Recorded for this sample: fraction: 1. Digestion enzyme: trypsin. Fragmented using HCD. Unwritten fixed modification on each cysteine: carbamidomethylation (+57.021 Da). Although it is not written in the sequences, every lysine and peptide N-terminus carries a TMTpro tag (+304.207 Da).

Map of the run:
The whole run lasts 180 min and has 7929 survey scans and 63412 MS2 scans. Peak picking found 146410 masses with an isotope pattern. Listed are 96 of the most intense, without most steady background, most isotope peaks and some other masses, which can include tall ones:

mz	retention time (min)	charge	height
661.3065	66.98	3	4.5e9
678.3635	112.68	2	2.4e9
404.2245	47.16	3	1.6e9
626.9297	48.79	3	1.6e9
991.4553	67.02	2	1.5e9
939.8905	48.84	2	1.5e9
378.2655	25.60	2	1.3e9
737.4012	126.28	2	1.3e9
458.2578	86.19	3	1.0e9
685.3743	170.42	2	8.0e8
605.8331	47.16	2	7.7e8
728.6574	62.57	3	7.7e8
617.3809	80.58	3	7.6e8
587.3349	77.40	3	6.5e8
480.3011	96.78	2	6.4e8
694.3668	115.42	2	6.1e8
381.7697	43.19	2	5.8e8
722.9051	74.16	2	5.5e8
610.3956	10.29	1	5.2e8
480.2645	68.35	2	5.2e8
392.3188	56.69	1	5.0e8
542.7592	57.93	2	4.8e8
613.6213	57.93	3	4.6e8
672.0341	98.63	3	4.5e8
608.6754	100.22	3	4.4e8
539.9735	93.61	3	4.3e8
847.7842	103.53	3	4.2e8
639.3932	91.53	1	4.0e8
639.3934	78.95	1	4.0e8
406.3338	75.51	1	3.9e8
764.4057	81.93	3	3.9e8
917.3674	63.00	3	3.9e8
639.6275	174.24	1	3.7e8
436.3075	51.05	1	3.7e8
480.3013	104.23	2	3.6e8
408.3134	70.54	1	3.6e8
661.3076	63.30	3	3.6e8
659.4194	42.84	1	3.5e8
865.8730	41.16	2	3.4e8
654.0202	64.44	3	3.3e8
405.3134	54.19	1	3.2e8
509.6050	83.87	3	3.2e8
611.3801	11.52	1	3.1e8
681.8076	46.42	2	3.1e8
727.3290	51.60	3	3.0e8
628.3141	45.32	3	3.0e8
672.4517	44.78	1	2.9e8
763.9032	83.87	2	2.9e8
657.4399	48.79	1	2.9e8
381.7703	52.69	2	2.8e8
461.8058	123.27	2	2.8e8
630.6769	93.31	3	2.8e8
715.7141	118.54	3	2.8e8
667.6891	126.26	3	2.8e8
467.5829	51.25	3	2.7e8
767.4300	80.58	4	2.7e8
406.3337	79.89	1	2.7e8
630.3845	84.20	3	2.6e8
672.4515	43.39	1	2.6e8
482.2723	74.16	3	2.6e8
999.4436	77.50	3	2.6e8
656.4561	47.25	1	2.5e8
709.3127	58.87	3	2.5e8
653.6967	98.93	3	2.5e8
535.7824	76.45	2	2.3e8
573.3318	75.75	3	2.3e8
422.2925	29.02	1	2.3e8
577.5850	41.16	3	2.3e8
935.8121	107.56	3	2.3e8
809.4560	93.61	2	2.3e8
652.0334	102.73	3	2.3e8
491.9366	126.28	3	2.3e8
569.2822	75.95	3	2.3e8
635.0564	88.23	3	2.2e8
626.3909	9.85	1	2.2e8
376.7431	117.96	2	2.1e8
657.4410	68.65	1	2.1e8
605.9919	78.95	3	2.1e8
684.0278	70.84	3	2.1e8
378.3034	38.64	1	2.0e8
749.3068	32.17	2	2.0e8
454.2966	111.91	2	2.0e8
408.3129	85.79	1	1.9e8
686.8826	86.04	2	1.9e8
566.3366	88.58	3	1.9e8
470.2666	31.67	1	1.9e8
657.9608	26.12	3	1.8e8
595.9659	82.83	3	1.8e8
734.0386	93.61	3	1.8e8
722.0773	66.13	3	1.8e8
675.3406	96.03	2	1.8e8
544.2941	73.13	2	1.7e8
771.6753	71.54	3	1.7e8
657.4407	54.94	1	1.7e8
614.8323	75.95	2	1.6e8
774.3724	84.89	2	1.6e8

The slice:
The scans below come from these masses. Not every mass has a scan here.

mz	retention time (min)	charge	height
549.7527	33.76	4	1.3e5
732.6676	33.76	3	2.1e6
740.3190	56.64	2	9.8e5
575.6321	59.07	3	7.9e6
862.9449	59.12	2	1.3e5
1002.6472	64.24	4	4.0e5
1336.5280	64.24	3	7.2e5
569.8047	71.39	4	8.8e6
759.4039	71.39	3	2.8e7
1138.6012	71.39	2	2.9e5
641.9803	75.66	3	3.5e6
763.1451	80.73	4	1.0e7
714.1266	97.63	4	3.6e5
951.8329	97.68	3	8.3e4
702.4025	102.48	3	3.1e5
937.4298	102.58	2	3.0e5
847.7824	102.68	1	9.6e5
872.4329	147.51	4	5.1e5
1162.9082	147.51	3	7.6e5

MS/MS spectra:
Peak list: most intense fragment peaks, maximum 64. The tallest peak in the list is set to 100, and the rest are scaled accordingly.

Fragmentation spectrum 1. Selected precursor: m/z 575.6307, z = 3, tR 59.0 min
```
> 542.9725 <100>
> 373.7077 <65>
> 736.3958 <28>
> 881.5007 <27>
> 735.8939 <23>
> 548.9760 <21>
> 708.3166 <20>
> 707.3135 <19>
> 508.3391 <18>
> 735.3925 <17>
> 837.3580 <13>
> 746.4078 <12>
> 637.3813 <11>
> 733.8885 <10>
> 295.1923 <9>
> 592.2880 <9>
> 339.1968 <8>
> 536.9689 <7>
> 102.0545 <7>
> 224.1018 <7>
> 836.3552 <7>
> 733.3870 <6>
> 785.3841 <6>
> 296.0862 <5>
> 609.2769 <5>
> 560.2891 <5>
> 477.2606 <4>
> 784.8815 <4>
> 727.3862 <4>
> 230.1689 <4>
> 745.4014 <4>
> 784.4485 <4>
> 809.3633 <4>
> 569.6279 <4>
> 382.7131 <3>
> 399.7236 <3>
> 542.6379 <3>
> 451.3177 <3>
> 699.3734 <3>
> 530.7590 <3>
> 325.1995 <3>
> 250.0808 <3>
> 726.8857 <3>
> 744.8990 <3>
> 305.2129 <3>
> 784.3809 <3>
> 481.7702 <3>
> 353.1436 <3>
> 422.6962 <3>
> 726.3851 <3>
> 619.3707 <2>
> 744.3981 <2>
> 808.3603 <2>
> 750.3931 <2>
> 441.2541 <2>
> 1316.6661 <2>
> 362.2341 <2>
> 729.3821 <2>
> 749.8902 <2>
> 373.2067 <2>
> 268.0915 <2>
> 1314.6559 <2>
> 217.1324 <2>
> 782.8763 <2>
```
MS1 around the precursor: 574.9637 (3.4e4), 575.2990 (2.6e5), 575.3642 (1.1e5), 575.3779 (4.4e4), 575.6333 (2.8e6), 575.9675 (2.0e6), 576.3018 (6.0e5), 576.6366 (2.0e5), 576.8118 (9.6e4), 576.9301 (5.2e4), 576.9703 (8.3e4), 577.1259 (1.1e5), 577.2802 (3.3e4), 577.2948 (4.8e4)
Sequences that fit:
  RSES[Phospho]PFEGK (very strong)
Labelled peaks: prec-H3PO4+++ = 542.9725, b4-H3PO4++ = 373.7077, y5+ = 881.5007, y2+ = 508.3391, b4-H3PO4+ = 746.4078, y3+ = 637.3813, b3++ = 339.1968, imm(E) = 102.0545, b7++ = 609.2769, b7-H3PO4++ = 560.2891, y4+ = 784.4485, prec-H2O+++ = 569.6279, y1+ = 451.3177, whole tag = 305.2129, b4++ = 422.6962, y3-H2O+ = 619.3707, y5++ = 441.2541

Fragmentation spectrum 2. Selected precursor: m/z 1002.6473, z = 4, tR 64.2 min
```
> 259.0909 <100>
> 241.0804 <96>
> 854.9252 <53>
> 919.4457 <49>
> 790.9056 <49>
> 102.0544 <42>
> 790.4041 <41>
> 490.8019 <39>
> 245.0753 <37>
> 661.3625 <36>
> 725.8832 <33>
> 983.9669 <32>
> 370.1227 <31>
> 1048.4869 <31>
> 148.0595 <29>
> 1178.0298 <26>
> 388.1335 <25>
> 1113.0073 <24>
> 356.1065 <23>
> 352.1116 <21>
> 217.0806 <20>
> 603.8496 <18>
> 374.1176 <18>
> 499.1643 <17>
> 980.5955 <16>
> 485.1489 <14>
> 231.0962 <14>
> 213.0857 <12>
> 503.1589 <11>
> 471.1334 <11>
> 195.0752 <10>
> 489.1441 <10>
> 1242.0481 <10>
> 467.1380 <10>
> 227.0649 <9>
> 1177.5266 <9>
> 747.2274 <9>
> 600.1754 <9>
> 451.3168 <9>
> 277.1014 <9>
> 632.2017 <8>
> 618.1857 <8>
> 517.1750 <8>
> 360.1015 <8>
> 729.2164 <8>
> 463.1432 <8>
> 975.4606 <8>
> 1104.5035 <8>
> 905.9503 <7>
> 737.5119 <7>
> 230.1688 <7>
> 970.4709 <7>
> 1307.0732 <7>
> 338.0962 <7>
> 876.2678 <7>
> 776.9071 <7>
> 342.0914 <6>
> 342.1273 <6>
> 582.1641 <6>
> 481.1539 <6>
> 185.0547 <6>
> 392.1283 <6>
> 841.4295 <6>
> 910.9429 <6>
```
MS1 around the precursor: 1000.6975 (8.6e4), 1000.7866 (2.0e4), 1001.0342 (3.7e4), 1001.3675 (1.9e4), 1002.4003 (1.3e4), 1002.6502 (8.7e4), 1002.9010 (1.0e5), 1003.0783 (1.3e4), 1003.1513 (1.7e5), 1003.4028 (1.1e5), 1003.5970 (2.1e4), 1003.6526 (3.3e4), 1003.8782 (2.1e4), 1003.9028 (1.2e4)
Sequences that fit:
  KNEPEDEEEEEEEEEEEDDEEEEEDEE (very strong)
Labelled peaks: y2-H2O+ = 259.0909, b9++ = 854.9252, b10++ = 919.4457, b8++ isotope = 790.9056, imm(E) = 102.0544, b8++ = 790.4041, b3++ = 490.8019, int ED = 245.0753, b6++ = 661.3625, b7++ = 725.8832, b11++ = 983.9669, int EEE-H2O = 370.1227, b12++ = 1048.4869, y1+ = 148.0595, int EEE = 388.1335, b13++ = 1113.0073, int ED-CO = 217.0806, b5++ = 603.8496, y3-H2O+ = 374.1176, b3+ = 980.5955, y4-H2O+ = 503.1589, int EEDD = 489.1441, b15++ = 1242.0481, int ED-H2O = 227.0649, b14++ = 1177.5266, y2+ = 277.1014, y5-H2O+ = 632.2017, int EEEE = 517.1750, int EDD = 360.1015, b11-NH3++ = 975.4606, b13-NH3++ = 1104.5035, b1+ = 737.5119, int EDD-H2O = 342.0914, int PED = 342.1273, y3+ = 392.1283

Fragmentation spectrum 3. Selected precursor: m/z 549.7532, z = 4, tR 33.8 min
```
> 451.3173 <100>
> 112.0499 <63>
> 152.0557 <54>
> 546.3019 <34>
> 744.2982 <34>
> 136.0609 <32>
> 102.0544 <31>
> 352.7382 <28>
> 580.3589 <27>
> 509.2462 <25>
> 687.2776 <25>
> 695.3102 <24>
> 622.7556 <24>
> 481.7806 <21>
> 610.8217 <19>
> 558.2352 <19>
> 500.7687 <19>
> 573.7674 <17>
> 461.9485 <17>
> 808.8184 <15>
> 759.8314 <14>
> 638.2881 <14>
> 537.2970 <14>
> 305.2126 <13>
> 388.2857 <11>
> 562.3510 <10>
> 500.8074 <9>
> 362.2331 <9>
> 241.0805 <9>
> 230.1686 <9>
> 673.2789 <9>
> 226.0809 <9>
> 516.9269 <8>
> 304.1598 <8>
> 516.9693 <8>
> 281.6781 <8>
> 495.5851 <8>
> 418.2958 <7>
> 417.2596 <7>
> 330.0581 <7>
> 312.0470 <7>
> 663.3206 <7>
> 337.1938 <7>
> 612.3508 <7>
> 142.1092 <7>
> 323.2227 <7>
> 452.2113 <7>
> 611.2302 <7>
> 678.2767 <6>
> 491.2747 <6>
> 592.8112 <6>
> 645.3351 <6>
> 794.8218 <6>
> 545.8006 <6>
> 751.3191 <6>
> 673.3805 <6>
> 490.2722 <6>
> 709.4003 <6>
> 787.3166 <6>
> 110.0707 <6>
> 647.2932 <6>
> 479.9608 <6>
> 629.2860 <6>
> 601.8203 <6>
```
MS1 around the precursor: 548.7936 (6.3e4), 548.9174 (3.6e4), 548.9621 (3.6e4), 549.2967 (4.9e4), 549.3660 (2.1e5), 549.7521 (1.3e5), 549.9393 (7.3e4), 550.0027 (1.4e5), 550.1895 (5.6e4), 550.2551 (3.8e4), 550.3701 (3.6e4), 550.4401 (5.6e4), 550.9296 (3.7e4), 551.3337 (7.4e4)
Sequences that fit:
  GEGERS[Phospho]DEENEEK (strong)
Labelled peaks: y1+ = 451.3173, b10++ = 744.2982, imm(E) = 102.0544, y2+ = 580.3589, b7-H3PO4++ = 509.2462, b9++ = 687.2776, b10-H3PO4++ = 695.3102, b8++ = 622.7556, b7++ = 558.2352, b8-H3PO4++ = 573.7674, b11++ = 808.8184, b11-H3PO4++ = 759.8314, b9-H3PO4++ = 638.2881, whole tag = 305.2126, y2-H2O+ = 562.3510, b1+ = 362.2331, y8-H2O++ = 673.2789, y2-H2O++ = 281.6781, b9-H2O++ = 678.2767, b2+ = 491.2747, y9-H2O++ = 751.3191, y3+ = 709.4003

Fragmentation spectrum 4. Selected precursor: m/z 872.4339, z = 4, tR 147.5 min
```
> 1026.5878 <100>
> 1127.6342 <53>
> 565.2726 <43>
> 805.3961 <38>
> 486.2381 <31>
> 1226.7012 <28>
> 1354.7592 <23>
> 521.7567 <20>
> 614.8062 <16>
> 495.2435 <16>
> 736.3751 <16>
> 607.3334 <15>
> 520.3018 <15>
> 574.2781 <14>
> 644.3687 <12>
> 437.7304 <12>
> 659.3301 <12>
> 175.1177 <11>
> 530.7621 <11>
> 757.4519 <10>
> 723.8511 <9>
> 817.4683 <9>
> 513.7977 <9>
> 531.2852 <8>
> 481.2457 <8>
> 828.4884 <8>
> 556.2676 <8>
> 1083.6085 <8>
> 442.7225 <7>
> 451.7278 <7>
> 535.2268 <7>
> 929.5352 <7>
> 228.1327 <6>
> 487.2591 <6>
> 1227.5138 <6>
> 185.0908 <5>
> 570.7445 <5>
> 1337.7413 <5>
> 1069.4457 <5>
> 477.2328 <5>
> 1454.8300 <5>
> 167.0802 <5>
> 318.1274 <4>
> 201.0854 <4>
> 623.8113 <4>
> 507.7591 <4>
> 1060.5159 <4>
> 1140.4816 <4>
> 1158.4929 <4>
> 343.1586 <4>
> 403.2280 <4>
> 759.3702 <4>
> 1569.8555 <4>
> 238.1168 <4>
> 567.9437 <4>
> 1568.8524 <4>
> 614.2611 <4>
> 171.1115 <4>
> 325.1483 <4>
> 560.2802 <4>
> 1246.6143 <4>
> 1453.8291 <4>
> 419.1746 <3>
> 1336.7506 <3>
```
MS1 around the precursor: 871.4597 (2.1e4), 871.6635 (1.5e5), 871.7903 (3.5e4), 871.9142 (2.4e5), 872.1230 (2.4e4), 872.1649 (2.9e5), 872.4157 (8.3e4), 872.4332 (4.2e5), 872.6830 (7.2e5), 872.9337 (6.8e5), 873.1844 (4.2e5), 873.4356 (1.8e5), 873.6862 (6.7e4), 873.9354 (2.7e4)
Sequences that fit:
  GSASES[Phospho]PSASVAEATTTDVQVTPTALLQLDR (very strong)
Labelled peaks: y9+ = 1026.5878, y10+ = 1127.6342, b6-H3PO4+ = 805.3961, y11+ = 1226.7012, y12+ = 1354.7592, b5+ = 736.3751, b4+ = 607.3334, b3+ = 520.3018, y5+ = 644.3687, y1+ = 175.1177, y6+ = 757.4519, y9++ = 513.7977, y4+ = 531.2852, y7+ = 828.4884, y8+ = 929.5352, int VQ = 228.1327, b10-H2O+ = 1227.5138, int PS = 185.0908, y12-NH3+ = 1337.7413, b8-H2O+ = 1069.4457, y13+ isotope = 1454.8300, int PS-H2O = 167.0802, int TTD = 318.1274, int AE = 201.0854, b9-H3PO4+ = 1060.5159, b9-H2O+ = 1140.4816, b9+ = 1158.4929, int DVQ = 343.1586, y3+ = 403.2280, y14+ isotope = 1569.8555, y14+ = 1568.8524, int VA = 171.1115, b11-H3PO4+ = 1246.6143, y13+ = 1453.8291, int TTTD = 419.1746, y12-H2O+ = 1336.7506

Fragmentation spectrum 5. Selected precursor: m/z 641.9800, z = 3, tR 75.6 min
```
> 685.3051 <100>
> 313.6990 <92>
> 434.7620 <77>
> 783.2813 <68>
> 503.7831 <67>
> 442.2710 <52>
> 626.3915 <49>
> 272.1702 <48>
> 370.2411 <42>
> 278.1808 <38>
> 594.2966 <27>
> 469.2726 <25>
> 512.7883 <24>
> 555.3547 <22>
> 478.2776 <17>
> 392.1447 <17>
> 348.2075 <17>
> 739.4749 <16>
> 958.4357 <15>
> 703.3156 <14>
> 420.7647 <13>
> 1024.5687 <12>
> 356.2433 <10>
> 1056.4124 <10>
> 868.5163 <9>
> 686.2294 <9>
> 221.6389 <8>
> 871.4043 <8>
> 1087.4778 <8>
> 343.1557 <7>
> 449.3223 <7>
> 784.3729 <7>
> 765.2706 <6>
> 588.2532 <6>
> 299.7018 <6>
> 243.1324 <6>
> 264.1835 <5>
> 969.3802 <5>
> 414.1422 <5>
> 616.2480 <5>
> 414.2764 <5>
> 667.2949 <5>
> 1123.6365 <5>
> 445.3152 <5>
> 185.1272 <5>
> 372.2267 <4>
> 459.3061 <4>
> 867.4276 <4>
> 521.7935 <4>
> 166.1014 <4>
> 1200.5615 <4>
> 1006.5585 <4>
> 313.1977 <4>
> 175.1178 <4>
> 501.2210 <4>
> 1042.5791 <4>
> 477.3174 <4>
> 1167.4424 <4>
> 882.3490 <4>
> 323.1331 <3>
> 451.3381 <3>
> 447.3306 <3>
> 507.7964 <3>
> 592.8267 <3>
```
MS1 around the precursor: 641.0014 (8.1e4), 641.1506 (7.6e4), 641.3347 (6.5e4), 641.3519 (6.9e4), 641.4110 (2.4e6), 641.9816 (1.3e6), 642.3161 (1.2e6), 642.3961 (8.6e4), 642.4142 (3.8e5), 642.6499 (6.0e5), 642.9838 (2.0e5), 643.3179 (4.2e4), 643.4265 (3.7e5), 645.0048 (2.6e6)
Sequences that fit:
  HLALESSVPSCS[Phospho]PR (very strong)
Labelled peaks: y6-H3PO4+ = 685.3051, b3++ = 313.6990, b5++ = 434.7620, y6+ = 783.2813, b1+ = 442.2710, b3+ = 626.3915, y2+ = 272.1702, b4++ = 370.2411, b2++ = 278.1808, b6-H2O++ = 469.2726, b7-H2O++ = 512.7883, b2+ = 555.3547, b6++ = 478.2776, y6++ = 392.1447, b4+ = 739.4749, y9-H3PO4+ = 958.4357, b7-H2O+ = 1024.5687, y9+ = 1056.4124, b5+ = 868.5163, y5+ = 686.2294, b1++ = 221.6389, y8-H3PO4+ = 871.4043, y10-H3PO4+ = 1087.4778, y6-H3PO4++ = 343.1557, y7-H3PO4+ = 784.3729, y6-H2O+ = 765.2706, y5-H3PO4+ = 588.2532, int LE = 243.1324, y8+ = 969.3802, a1+ = 414.2764, b8-H2O+ = 1123.6365, int LA = 185.1272, b7++ = 521.7935, y11-H3PO4+ = 1200.5615, y1+ = 175.1178, y4-H3PO4+ = 501.2210, b7+ = 1042.5791, y10-H2O+ = 1167.4424, y7+ = 882.3490

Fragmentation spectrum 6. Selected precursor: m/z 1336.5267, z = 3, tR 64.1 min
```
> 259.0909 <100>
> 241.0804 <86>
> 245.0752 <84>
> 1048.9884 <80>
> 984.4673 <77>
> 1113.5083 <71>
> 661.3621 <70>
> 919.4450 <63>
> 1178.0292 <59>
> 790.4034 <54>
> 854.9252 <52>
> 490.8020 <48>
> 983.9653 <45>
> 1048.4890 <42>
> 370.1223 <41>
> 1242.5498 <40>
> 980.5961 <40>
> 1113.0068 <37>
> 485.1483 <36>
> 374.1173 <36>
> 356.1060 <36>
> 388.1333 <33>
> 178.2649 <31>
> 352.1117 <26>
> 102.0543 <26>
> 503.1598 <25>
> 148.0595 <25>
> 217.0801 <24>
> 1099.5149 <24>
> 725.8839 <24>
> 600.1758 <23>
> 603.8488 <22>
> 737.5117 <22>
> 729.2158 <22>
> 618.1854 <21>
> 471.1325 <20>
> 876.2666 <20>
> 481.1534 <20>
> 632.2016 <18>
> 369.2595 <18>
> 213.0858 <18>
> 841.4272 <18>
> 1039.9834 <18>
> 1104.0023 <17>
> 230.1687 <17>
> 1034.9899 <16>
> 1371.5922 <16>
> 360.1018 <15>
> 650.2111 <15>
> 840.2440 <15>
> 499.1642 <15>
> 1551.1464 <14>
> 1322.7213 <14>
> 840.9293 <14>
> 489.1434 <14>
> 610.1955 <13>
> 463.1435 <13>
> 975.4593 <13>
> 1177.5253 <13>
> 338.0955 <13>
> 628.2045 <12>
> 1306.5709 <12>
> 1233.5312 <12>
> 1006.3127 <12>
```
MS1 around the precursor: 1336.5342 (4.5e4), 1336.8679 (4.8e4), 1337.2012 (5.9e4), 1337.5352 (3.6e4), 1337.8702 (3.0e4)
The same neutral mass as scan 2, at another charge and at about the same time. The peaks in common include scan 2's b8++, b9++, b10++, b11++, b12++, b13++, b14++ and y1+.
Sequences that fit:
  KNEPEDEEEEEEEEEEEDDEEEEEDEE (very strong)
Labelled peaks: y2-H2O+ = 259.0909, int ED = 245.0752, b12++ isotope = 1048.9884, b11++ isotope = 984.4673, b13++ isotope = 1113.5083, b6++ = 661.3621, b10++ = 919.4450, b8++ = 790.4034, b9++ = 854.9252, b3++ = 490.8020, b11++ = 983.9653, b12++ = 1048.4890, int EEE-H2O = 370.1223, b3+ = 980.5961, b13++ = 1113.0068, y3-H2O+ = 374.1173, int EEE = 388.1333, imm(E) = 102.0543, y4-H2O+ = 503.1598, y1+ = 148.0595, int ED-CO = 217.0801, b7++ = 725.8839, b5++ = 603.8488, b1+ = 737.5117, y5-H2O+ = 632.2016, b1++ = 369.2595, b12-NH3++ = 1039.9834, b13-H2O++ = 1104.0023, int EDD = 360.1018, y5+ = 650.2111, int EEDD = 489.1434, b11-NH3++ = 975.4593, b14++ = 1177.5253, b16++ = 1306.5709, b15-NH3++ = 1233.5312

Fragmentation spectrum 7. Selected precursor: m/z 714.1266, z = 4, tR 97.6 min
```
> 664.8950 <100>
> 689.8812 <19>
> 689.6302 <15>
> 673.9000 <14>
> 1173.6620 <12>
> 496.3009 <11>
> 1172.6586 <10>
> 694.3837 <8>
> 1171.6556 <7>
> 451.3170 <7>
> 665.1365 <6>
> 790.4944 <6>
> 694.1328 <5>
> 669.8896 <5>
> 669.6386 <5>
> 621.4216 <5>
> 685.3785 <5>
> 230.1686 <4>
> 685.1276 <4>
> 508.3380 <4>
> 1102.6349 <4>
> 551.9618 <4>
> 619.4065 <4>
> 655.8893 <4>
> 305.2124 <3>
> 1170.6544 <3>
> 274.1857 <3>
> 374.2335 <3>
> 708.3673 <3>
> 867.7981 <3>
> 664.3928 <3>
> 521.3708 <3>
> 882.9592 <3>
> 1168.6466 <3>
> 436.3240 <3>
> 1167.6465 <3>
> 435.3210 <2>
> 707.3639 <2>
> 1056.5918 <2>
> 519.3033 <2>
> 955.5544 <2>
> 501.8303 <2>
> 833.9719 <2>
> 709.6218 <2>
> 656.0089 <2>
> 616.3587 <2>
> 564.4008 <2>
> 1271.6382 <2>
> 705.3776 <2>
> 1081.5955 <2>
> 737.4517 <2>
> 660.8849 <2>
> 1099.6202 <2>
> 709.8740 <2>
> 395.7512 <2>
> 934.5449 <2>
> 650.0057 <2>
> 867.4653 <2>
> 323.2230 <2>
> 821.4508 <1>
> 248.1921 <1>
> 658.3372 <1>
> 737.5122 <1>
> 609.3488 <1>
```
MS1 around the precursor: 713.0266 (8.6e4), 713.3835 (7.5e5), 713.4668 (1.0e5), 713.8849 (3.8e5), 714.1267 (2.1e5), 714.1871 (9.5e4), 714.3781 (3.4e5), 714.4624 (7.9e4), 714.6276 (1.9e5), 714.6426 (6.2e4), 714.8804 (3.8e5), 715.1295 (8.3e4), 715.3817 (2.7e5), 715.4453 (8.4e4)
Sequences that fit:
  RPGPPLS[Phospho]PEIRS[Phospho]PAGSPELK (strong)
Labelled peaks: prec-H3PO4++++ isotope = 689.8812, prec-H3PO4++++ = 689.6302, y9-H3PO4+ 2nd isotope = 1173.6620, b7-H3PO4++ = 496.3009, y9-H3PO4+ isotope = 1172.6586, y9-H3PO4+ = 1171.6556, y1+ = 451.3170, y4+ = 790.4944, y8+ = 1102.6349, whole tag = 305.2124, y13++ = 882.9592, y13-H3PO4++ = 833.9719, prec-H2O++++ = 709.6218, y2+ = 564.4008, prec-NH3++++ = 709.8740, y4++ = 395.7512, y6+ = 934.5449, b9++ = 658.3372, b9-H3PO4++ = 609.3488

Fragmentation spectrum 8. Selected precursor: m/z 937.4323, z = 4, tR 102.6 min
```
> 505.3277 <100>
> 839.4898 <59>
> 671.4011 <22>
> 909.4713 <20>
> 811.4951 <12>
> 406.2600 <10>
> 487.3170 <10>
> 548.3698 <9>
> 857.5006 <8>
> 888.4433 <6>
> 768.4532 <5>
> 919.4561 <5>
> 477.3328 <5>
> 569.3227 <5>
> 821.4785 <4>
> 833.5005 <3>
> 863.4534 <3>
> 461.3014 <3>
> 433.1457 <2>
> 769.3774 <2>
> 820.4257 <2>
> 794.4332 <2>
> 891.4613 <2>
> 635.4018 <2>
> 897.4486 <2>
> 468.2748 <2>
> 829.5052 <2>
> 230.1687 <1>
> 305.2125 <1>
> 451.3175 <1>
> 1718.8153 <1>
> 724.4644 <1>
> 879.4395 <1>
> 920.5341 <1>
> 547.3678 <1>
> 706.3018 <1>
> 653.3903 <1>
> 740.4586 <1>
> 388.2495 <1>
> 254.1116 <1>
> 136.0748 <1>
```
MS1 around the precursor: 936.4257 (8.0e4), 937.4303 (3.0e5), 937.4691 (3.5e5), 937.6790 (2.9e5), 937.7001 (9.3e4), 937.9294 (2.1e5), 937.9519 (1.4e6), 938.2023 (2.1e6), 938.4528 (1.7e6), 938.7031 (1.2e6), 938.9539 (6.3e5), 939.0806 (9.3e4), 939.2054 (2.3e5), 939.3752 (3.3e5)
Sequences that fit:
  YTPQS[Phospho]PTYTPSSPSYSPS[Phospho]SPSYSPTSPK (very weak)
  YTPQS[Phospho]PTYTPS[Phospho]SPSYSPSSPSYSPTSPK (very weak)
Too few site-determining ions to place the modification firmly.
Labelled peaks for the leading candidate: y2+ = 548.3698, b2+ = 569.3227, y5+ = 833.5005, b5-H3PO4+ = 863.4534, b4+ = 794.4332, y3+ = 635.4018, b1+ = 468.2748, whole tag = 305.2125, y1+ = 451.3175, y6+ = 920.5341, imm(Y) = 136.0748

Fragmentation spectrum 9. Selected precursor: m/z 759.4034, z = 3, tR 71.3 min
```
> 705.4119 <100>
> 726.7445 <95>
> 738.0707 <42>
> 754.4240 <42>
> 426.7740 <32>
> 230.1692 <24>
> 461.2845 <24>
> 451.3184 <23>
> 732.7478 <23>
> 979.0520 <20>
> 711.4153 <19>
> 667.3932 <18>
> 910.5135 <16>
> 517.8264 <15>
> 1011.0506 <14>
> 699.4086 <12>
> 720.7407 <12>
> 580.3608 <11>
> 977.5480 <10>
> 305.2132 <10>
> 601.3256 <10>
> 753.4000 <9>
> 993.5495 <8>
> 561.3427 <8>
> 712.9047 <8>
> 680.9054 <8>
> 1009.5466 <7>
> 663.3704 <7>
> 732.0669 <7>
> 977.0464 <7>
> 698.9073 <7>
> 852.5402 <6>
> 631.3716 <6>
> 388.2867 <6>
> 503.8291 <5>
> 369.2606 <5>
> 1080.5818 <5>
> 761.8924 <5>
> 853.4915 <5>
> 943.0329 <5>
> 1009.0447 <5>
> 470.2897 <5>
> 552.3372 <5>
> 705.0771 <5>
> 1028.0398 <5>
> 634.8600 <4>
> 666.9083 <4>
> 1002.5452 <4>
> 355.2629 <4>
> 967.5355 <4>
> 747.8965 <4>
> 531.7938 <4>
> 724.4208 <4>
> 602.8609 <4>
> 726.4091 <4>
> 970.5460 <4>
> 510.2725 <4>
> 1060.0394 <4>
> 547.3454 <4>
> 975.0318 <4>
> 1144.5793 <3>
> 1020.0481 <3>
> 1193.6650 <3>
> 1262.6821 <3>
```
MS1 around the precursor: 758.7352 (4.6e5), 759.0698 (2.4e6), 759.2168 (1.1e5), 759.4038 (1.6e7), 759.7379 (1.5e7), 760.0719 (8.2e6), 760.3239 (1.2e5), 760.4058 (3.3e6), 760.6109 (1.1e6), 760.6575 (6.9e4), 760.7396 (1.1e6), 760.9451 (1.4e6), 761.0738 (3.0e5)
Sequences that fit:
  KDS[Phospho]LSM[Oxidation]GVSSEK (very strong)
Labelled peaks: prec-H3PO4+++ = 726.7445, prec-CH4SO+++ = 738.0707, y4+ = 754.4240, b2++ = 426.7740, b3-H3PO4++ = 461.2845, y1+ = 451.3184, y3+ = 667.3932, y6+ = 910.5135, b4-H3PO4++ = 517.8264, y2+ = 580.3608, whole tag = 305.2132, b5-H2O++ = 601.3256, prec-H2O+++ = 753.4000, y7-CH4SO+ = 993.5495, b5-H3PO4++ = 561.3427, b8-H3PO4++ = 712.9047, b7-H3PO4++ = 663.3704, b2+ = 852.5402, b1++ = 369.2606, y8-CH4SO+ = 1080.5818, b8++ = 761.8924, y5+ = 853.4915, b6-H3PO4++ = 634.8600, b3++ = 510.2725, y8+ = 1144.5793, y9-CH4SO+ = 1193.6650

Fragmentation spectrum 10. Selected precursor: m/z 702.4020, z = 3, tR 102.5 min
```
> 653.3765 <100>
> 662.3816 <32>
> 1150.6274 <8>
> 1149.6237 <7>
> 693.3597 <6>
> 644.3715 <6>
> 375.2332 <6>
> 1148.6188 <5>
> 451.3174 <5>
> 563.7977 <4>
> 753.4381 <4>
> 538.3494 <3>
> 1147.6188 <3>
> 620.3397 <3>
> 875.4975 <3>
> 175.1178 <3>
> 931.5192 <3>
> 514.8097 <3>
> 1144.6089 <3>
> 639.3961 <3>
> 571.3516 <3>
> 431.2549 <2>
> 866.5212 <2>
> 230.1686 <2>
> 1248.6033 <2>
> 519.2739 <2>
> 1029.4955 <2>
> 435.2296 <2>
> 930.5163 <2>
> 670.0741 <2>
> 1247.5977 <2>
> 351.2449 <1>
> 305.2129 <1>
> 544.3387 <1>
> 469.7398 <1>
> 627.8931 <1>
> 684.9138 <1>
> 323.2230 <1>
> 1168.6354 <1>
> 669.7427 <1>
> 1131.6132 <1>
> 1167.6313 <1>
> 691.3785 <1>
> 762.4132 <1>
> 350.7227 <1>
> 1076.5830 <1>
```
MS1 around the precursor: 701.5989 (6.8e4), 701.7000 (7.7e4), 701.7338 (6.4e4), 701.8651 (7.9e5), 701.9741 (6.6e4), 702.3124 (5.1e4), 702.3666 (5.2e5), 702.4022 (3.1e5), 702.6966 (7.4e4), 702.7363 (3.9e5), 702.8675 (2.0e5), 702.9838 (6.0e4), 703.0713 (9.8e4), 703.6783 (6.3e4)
Sequences that fit:
  RVS[Phospho]AASVALLNTSK (strong)
Labelled peaks: y1+ = 451.3174, b8++ = 563.7977, y4+ = 753.4381, y2+ = 538.3494, b9++ = 620.3397, b8-H3PO4++ = 514.8097, y3+ = 639.3961, b9-H3PO4++ = 571.3516, y5+ = 866.5212, b7-H2O++ = 519.2739, b5++ = 435.2296, prec-H3PO4+++ isotope = 670.0741, whole tag = 305.2129, b6-H2O++ = 469.7398, b10-H3PO4++ = 627.8931, b11-H3PO4++ = 684.9138, prec-H3PO4+++ = 669.7427, b4-H3PO4++ = 350.7227

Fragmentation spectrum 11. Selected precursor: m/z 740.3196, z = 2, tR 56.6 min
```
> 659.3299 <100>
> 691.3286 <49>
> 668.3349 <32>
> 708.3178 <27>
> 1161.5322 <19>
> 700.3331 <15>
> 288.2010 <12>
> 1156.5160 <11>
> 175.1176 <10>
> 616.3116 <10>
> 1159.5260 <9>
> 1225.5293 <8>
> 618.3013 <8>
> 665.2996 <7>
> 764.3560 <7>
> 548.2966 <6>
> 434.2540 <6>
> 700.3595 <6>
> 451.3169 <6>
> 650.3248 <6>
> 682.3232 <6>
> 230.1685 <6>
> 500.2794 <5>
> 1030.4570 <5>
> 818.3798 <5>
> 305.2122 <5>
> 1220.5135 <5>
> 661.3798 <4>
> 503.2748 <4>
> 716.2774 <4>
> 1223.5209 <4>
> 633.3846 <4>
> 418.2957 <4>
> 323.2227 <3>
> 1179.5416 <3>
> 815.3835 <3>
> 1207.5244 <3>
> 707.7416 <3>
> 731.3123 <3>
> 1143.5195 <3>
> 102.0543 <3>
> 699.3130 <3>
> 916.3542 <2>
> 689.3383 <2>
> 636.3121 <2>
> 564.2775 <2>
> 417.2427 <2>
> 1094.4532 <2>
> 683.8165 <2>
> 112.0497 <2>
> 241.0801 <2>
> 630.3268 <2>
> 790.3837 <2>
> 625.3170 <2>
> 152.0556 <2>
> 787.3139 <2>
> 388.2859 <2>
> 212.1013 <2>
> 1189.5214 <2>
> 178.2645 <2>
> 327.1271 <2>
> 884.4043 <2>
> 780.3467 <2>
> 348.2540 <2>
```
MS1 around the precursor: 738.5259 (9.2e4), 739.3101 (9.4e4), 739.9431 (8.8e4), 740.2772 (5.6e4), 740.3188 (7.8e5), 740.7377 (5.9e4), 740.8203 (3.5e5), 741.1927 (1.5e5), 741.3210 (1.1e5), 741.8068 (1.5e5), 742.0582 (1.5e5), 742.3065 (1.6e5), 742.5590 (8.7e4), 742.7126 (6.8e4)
Sequences that fit:
  ES[Phospho]DAEM[Oxidation]ELR (very strong)
Labelled peaks: prec-H3PO4++ = 691.3286, prec-CH4SO++ = 708.3178, y2+ = 288.2010, y1+ = 175.1176, b3-H3PO4+ = 618.3013, y6+ = 764.3560, b1+ = 434.2540, y6-CH4SO+ = 700.3595, y4-CH4SO+ = 500.2794, b5-H3PO4+ = 818.3798, whole tag = 305.2122, b2-H3PO4+ = 503.2748, b3+ = 716.2774, y7-CH4SO+ = 815.3835, prec-H2O++ = 731.3123, imm(E) = 102.0543, b5+ = 916.3542, b4-H3PO4+ = 689.3383, y4+ = 564.2775, y3+ = 417.2427, b7-H3PO4+ = 1094.4532, b4+ = 787.3139

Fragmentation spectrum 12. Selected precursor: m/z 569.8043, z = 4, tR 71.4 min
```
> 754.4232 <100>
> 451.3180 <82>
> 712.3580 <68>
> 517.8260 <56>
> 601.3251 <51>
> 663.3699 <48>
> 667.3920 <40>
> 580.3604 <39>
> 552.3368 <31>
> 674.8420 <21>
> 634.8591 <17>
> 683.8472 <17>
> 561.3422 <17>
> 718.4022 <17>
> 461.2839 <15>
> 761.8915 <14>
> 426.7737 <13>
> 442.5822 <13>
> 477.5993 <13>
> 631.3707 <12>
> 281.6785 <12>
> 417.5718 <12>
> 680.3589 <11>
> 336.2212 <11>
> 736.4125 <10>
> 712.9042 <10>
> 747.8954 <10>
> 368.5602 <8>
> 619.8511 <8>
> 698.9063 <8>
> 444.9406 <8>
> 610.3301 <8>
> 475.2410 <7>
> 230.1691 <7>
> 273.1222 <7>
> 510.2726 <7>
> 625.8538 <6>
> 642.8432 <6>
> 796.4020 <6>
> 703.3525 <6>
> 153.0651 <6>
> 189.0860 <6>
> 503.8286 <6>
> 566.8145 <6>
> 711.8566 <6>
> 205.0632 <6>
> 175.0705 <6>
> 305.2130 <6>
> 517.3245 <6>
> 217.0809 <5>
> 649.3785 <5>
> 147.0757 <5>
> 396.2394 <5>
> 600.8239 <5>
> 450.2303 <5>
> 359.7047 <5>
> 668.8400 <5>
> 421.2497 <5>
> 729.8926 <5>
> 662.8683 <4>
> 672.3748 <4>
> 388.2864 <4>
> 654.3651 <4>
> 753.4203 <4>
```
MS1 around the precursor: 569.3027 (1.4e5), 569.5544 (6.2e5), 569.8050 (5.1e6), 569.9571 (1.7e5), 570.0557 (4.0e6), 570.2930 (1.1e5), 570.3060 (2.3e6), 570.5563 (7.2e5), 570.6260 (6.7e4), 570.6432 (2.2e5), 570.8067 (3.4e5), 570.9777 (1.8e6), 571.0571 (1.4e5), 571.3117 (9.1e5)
The same neutral mass as scan 9, in a different charge state and at about the same time. Recurring here: scan 9's b2++, b3++, b8++, y1+, y2+, y3+ and y4+.
Sequences that fit:
  KDS[Phospho]LSM[Oxidation]GVSSEK (very strong)
Labelled peaks: y4+ = 754.4232, y1+ = 451.3180, b7++ = 712.3580, b4-H3PO4++ = 517.8260, b5-H2O++ = 601.3251, b7-H3PO4++ = 663.3699, y3+ = 667.3920, y2+ = 580.3604, b6-H2O++ = 674.8420, b6-H3PO4++ = 634.8591, b6++ = 683.8472, b5-H3PO4++ = 561.3422, b3-H3PO4++ = 461.2839, b8++ = 761.8915, b2++ = 426.7737, y2-H2O++ = 281.6785, y4-H2O+ = 736.4125, b8-H3PO4++ = 712.9042, b5++ = 610.3301, b3++ = 510.2726, b9-H2O++ = 796.4020, b7-H2O++ = 703.3525, int SE-CO = 189.0860, b4++ = 566.8145, int M[Oxidation]G = 205.0632, int SS = 175.0705, whole tag = 305.2130, int SE = 217.0809, y3-H2O+ = 649.3785, int SS-CO = 147.0757

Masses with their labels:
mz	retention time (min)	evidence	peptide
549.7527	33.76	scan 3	GEGERS[Phospho]DEENEEK
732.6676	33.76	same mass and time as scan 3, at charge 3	GEGERS[Phospho]DEENEEK
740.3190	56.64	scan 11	ES[Phospho]DAEM[Oxidation]ELR
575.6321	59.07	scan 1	RSES[Phospho]PFEGK
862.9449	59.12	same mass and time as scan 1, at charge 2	RSES[Phospho]PFEGK
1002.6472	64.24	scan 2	KNEPEDEEEEEEEEEEEDDEEEEEDEE
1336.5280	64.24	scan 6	KNEPEDEEEEEEEEEEEDDEEEEEDEE
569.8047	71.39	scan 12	KDS[Phospho]LSM[Oxidation]GVSSEK
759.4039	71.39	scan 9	KDS[Phospho]LSM[Oxidation]GVSSEK
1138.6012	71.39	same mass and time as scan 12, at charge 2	KDS[Phospho]LSM[Oxidation]GVSSEK
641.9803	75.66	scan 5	HLALESSVPSCS[Phospho]PR
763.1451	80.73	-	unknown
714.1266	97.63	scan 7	RPGPPLS[Phospho]PEIRS[Phospho]PAGSPELK
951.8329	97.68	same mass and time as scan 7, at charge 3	RPGPPLS[Phospho]PEIRS[Phospho]PAGSPELK
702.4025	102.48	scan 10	RVS[Phospho]AASVALLNTSK
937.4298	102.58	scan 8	YTPQS[Phospho]PTYTPSSPSYSPS[Phospho]SPSYSPTSPK (only a guess)
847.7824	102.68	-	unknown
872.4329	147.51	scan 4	GSASES[Phospho]PSASVAEATTTDVQVTPTALLQLDR
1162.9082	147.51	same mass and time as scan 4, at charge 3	GSASES[Phospho]PSASVAEATTTDVQVTPTALLQLDR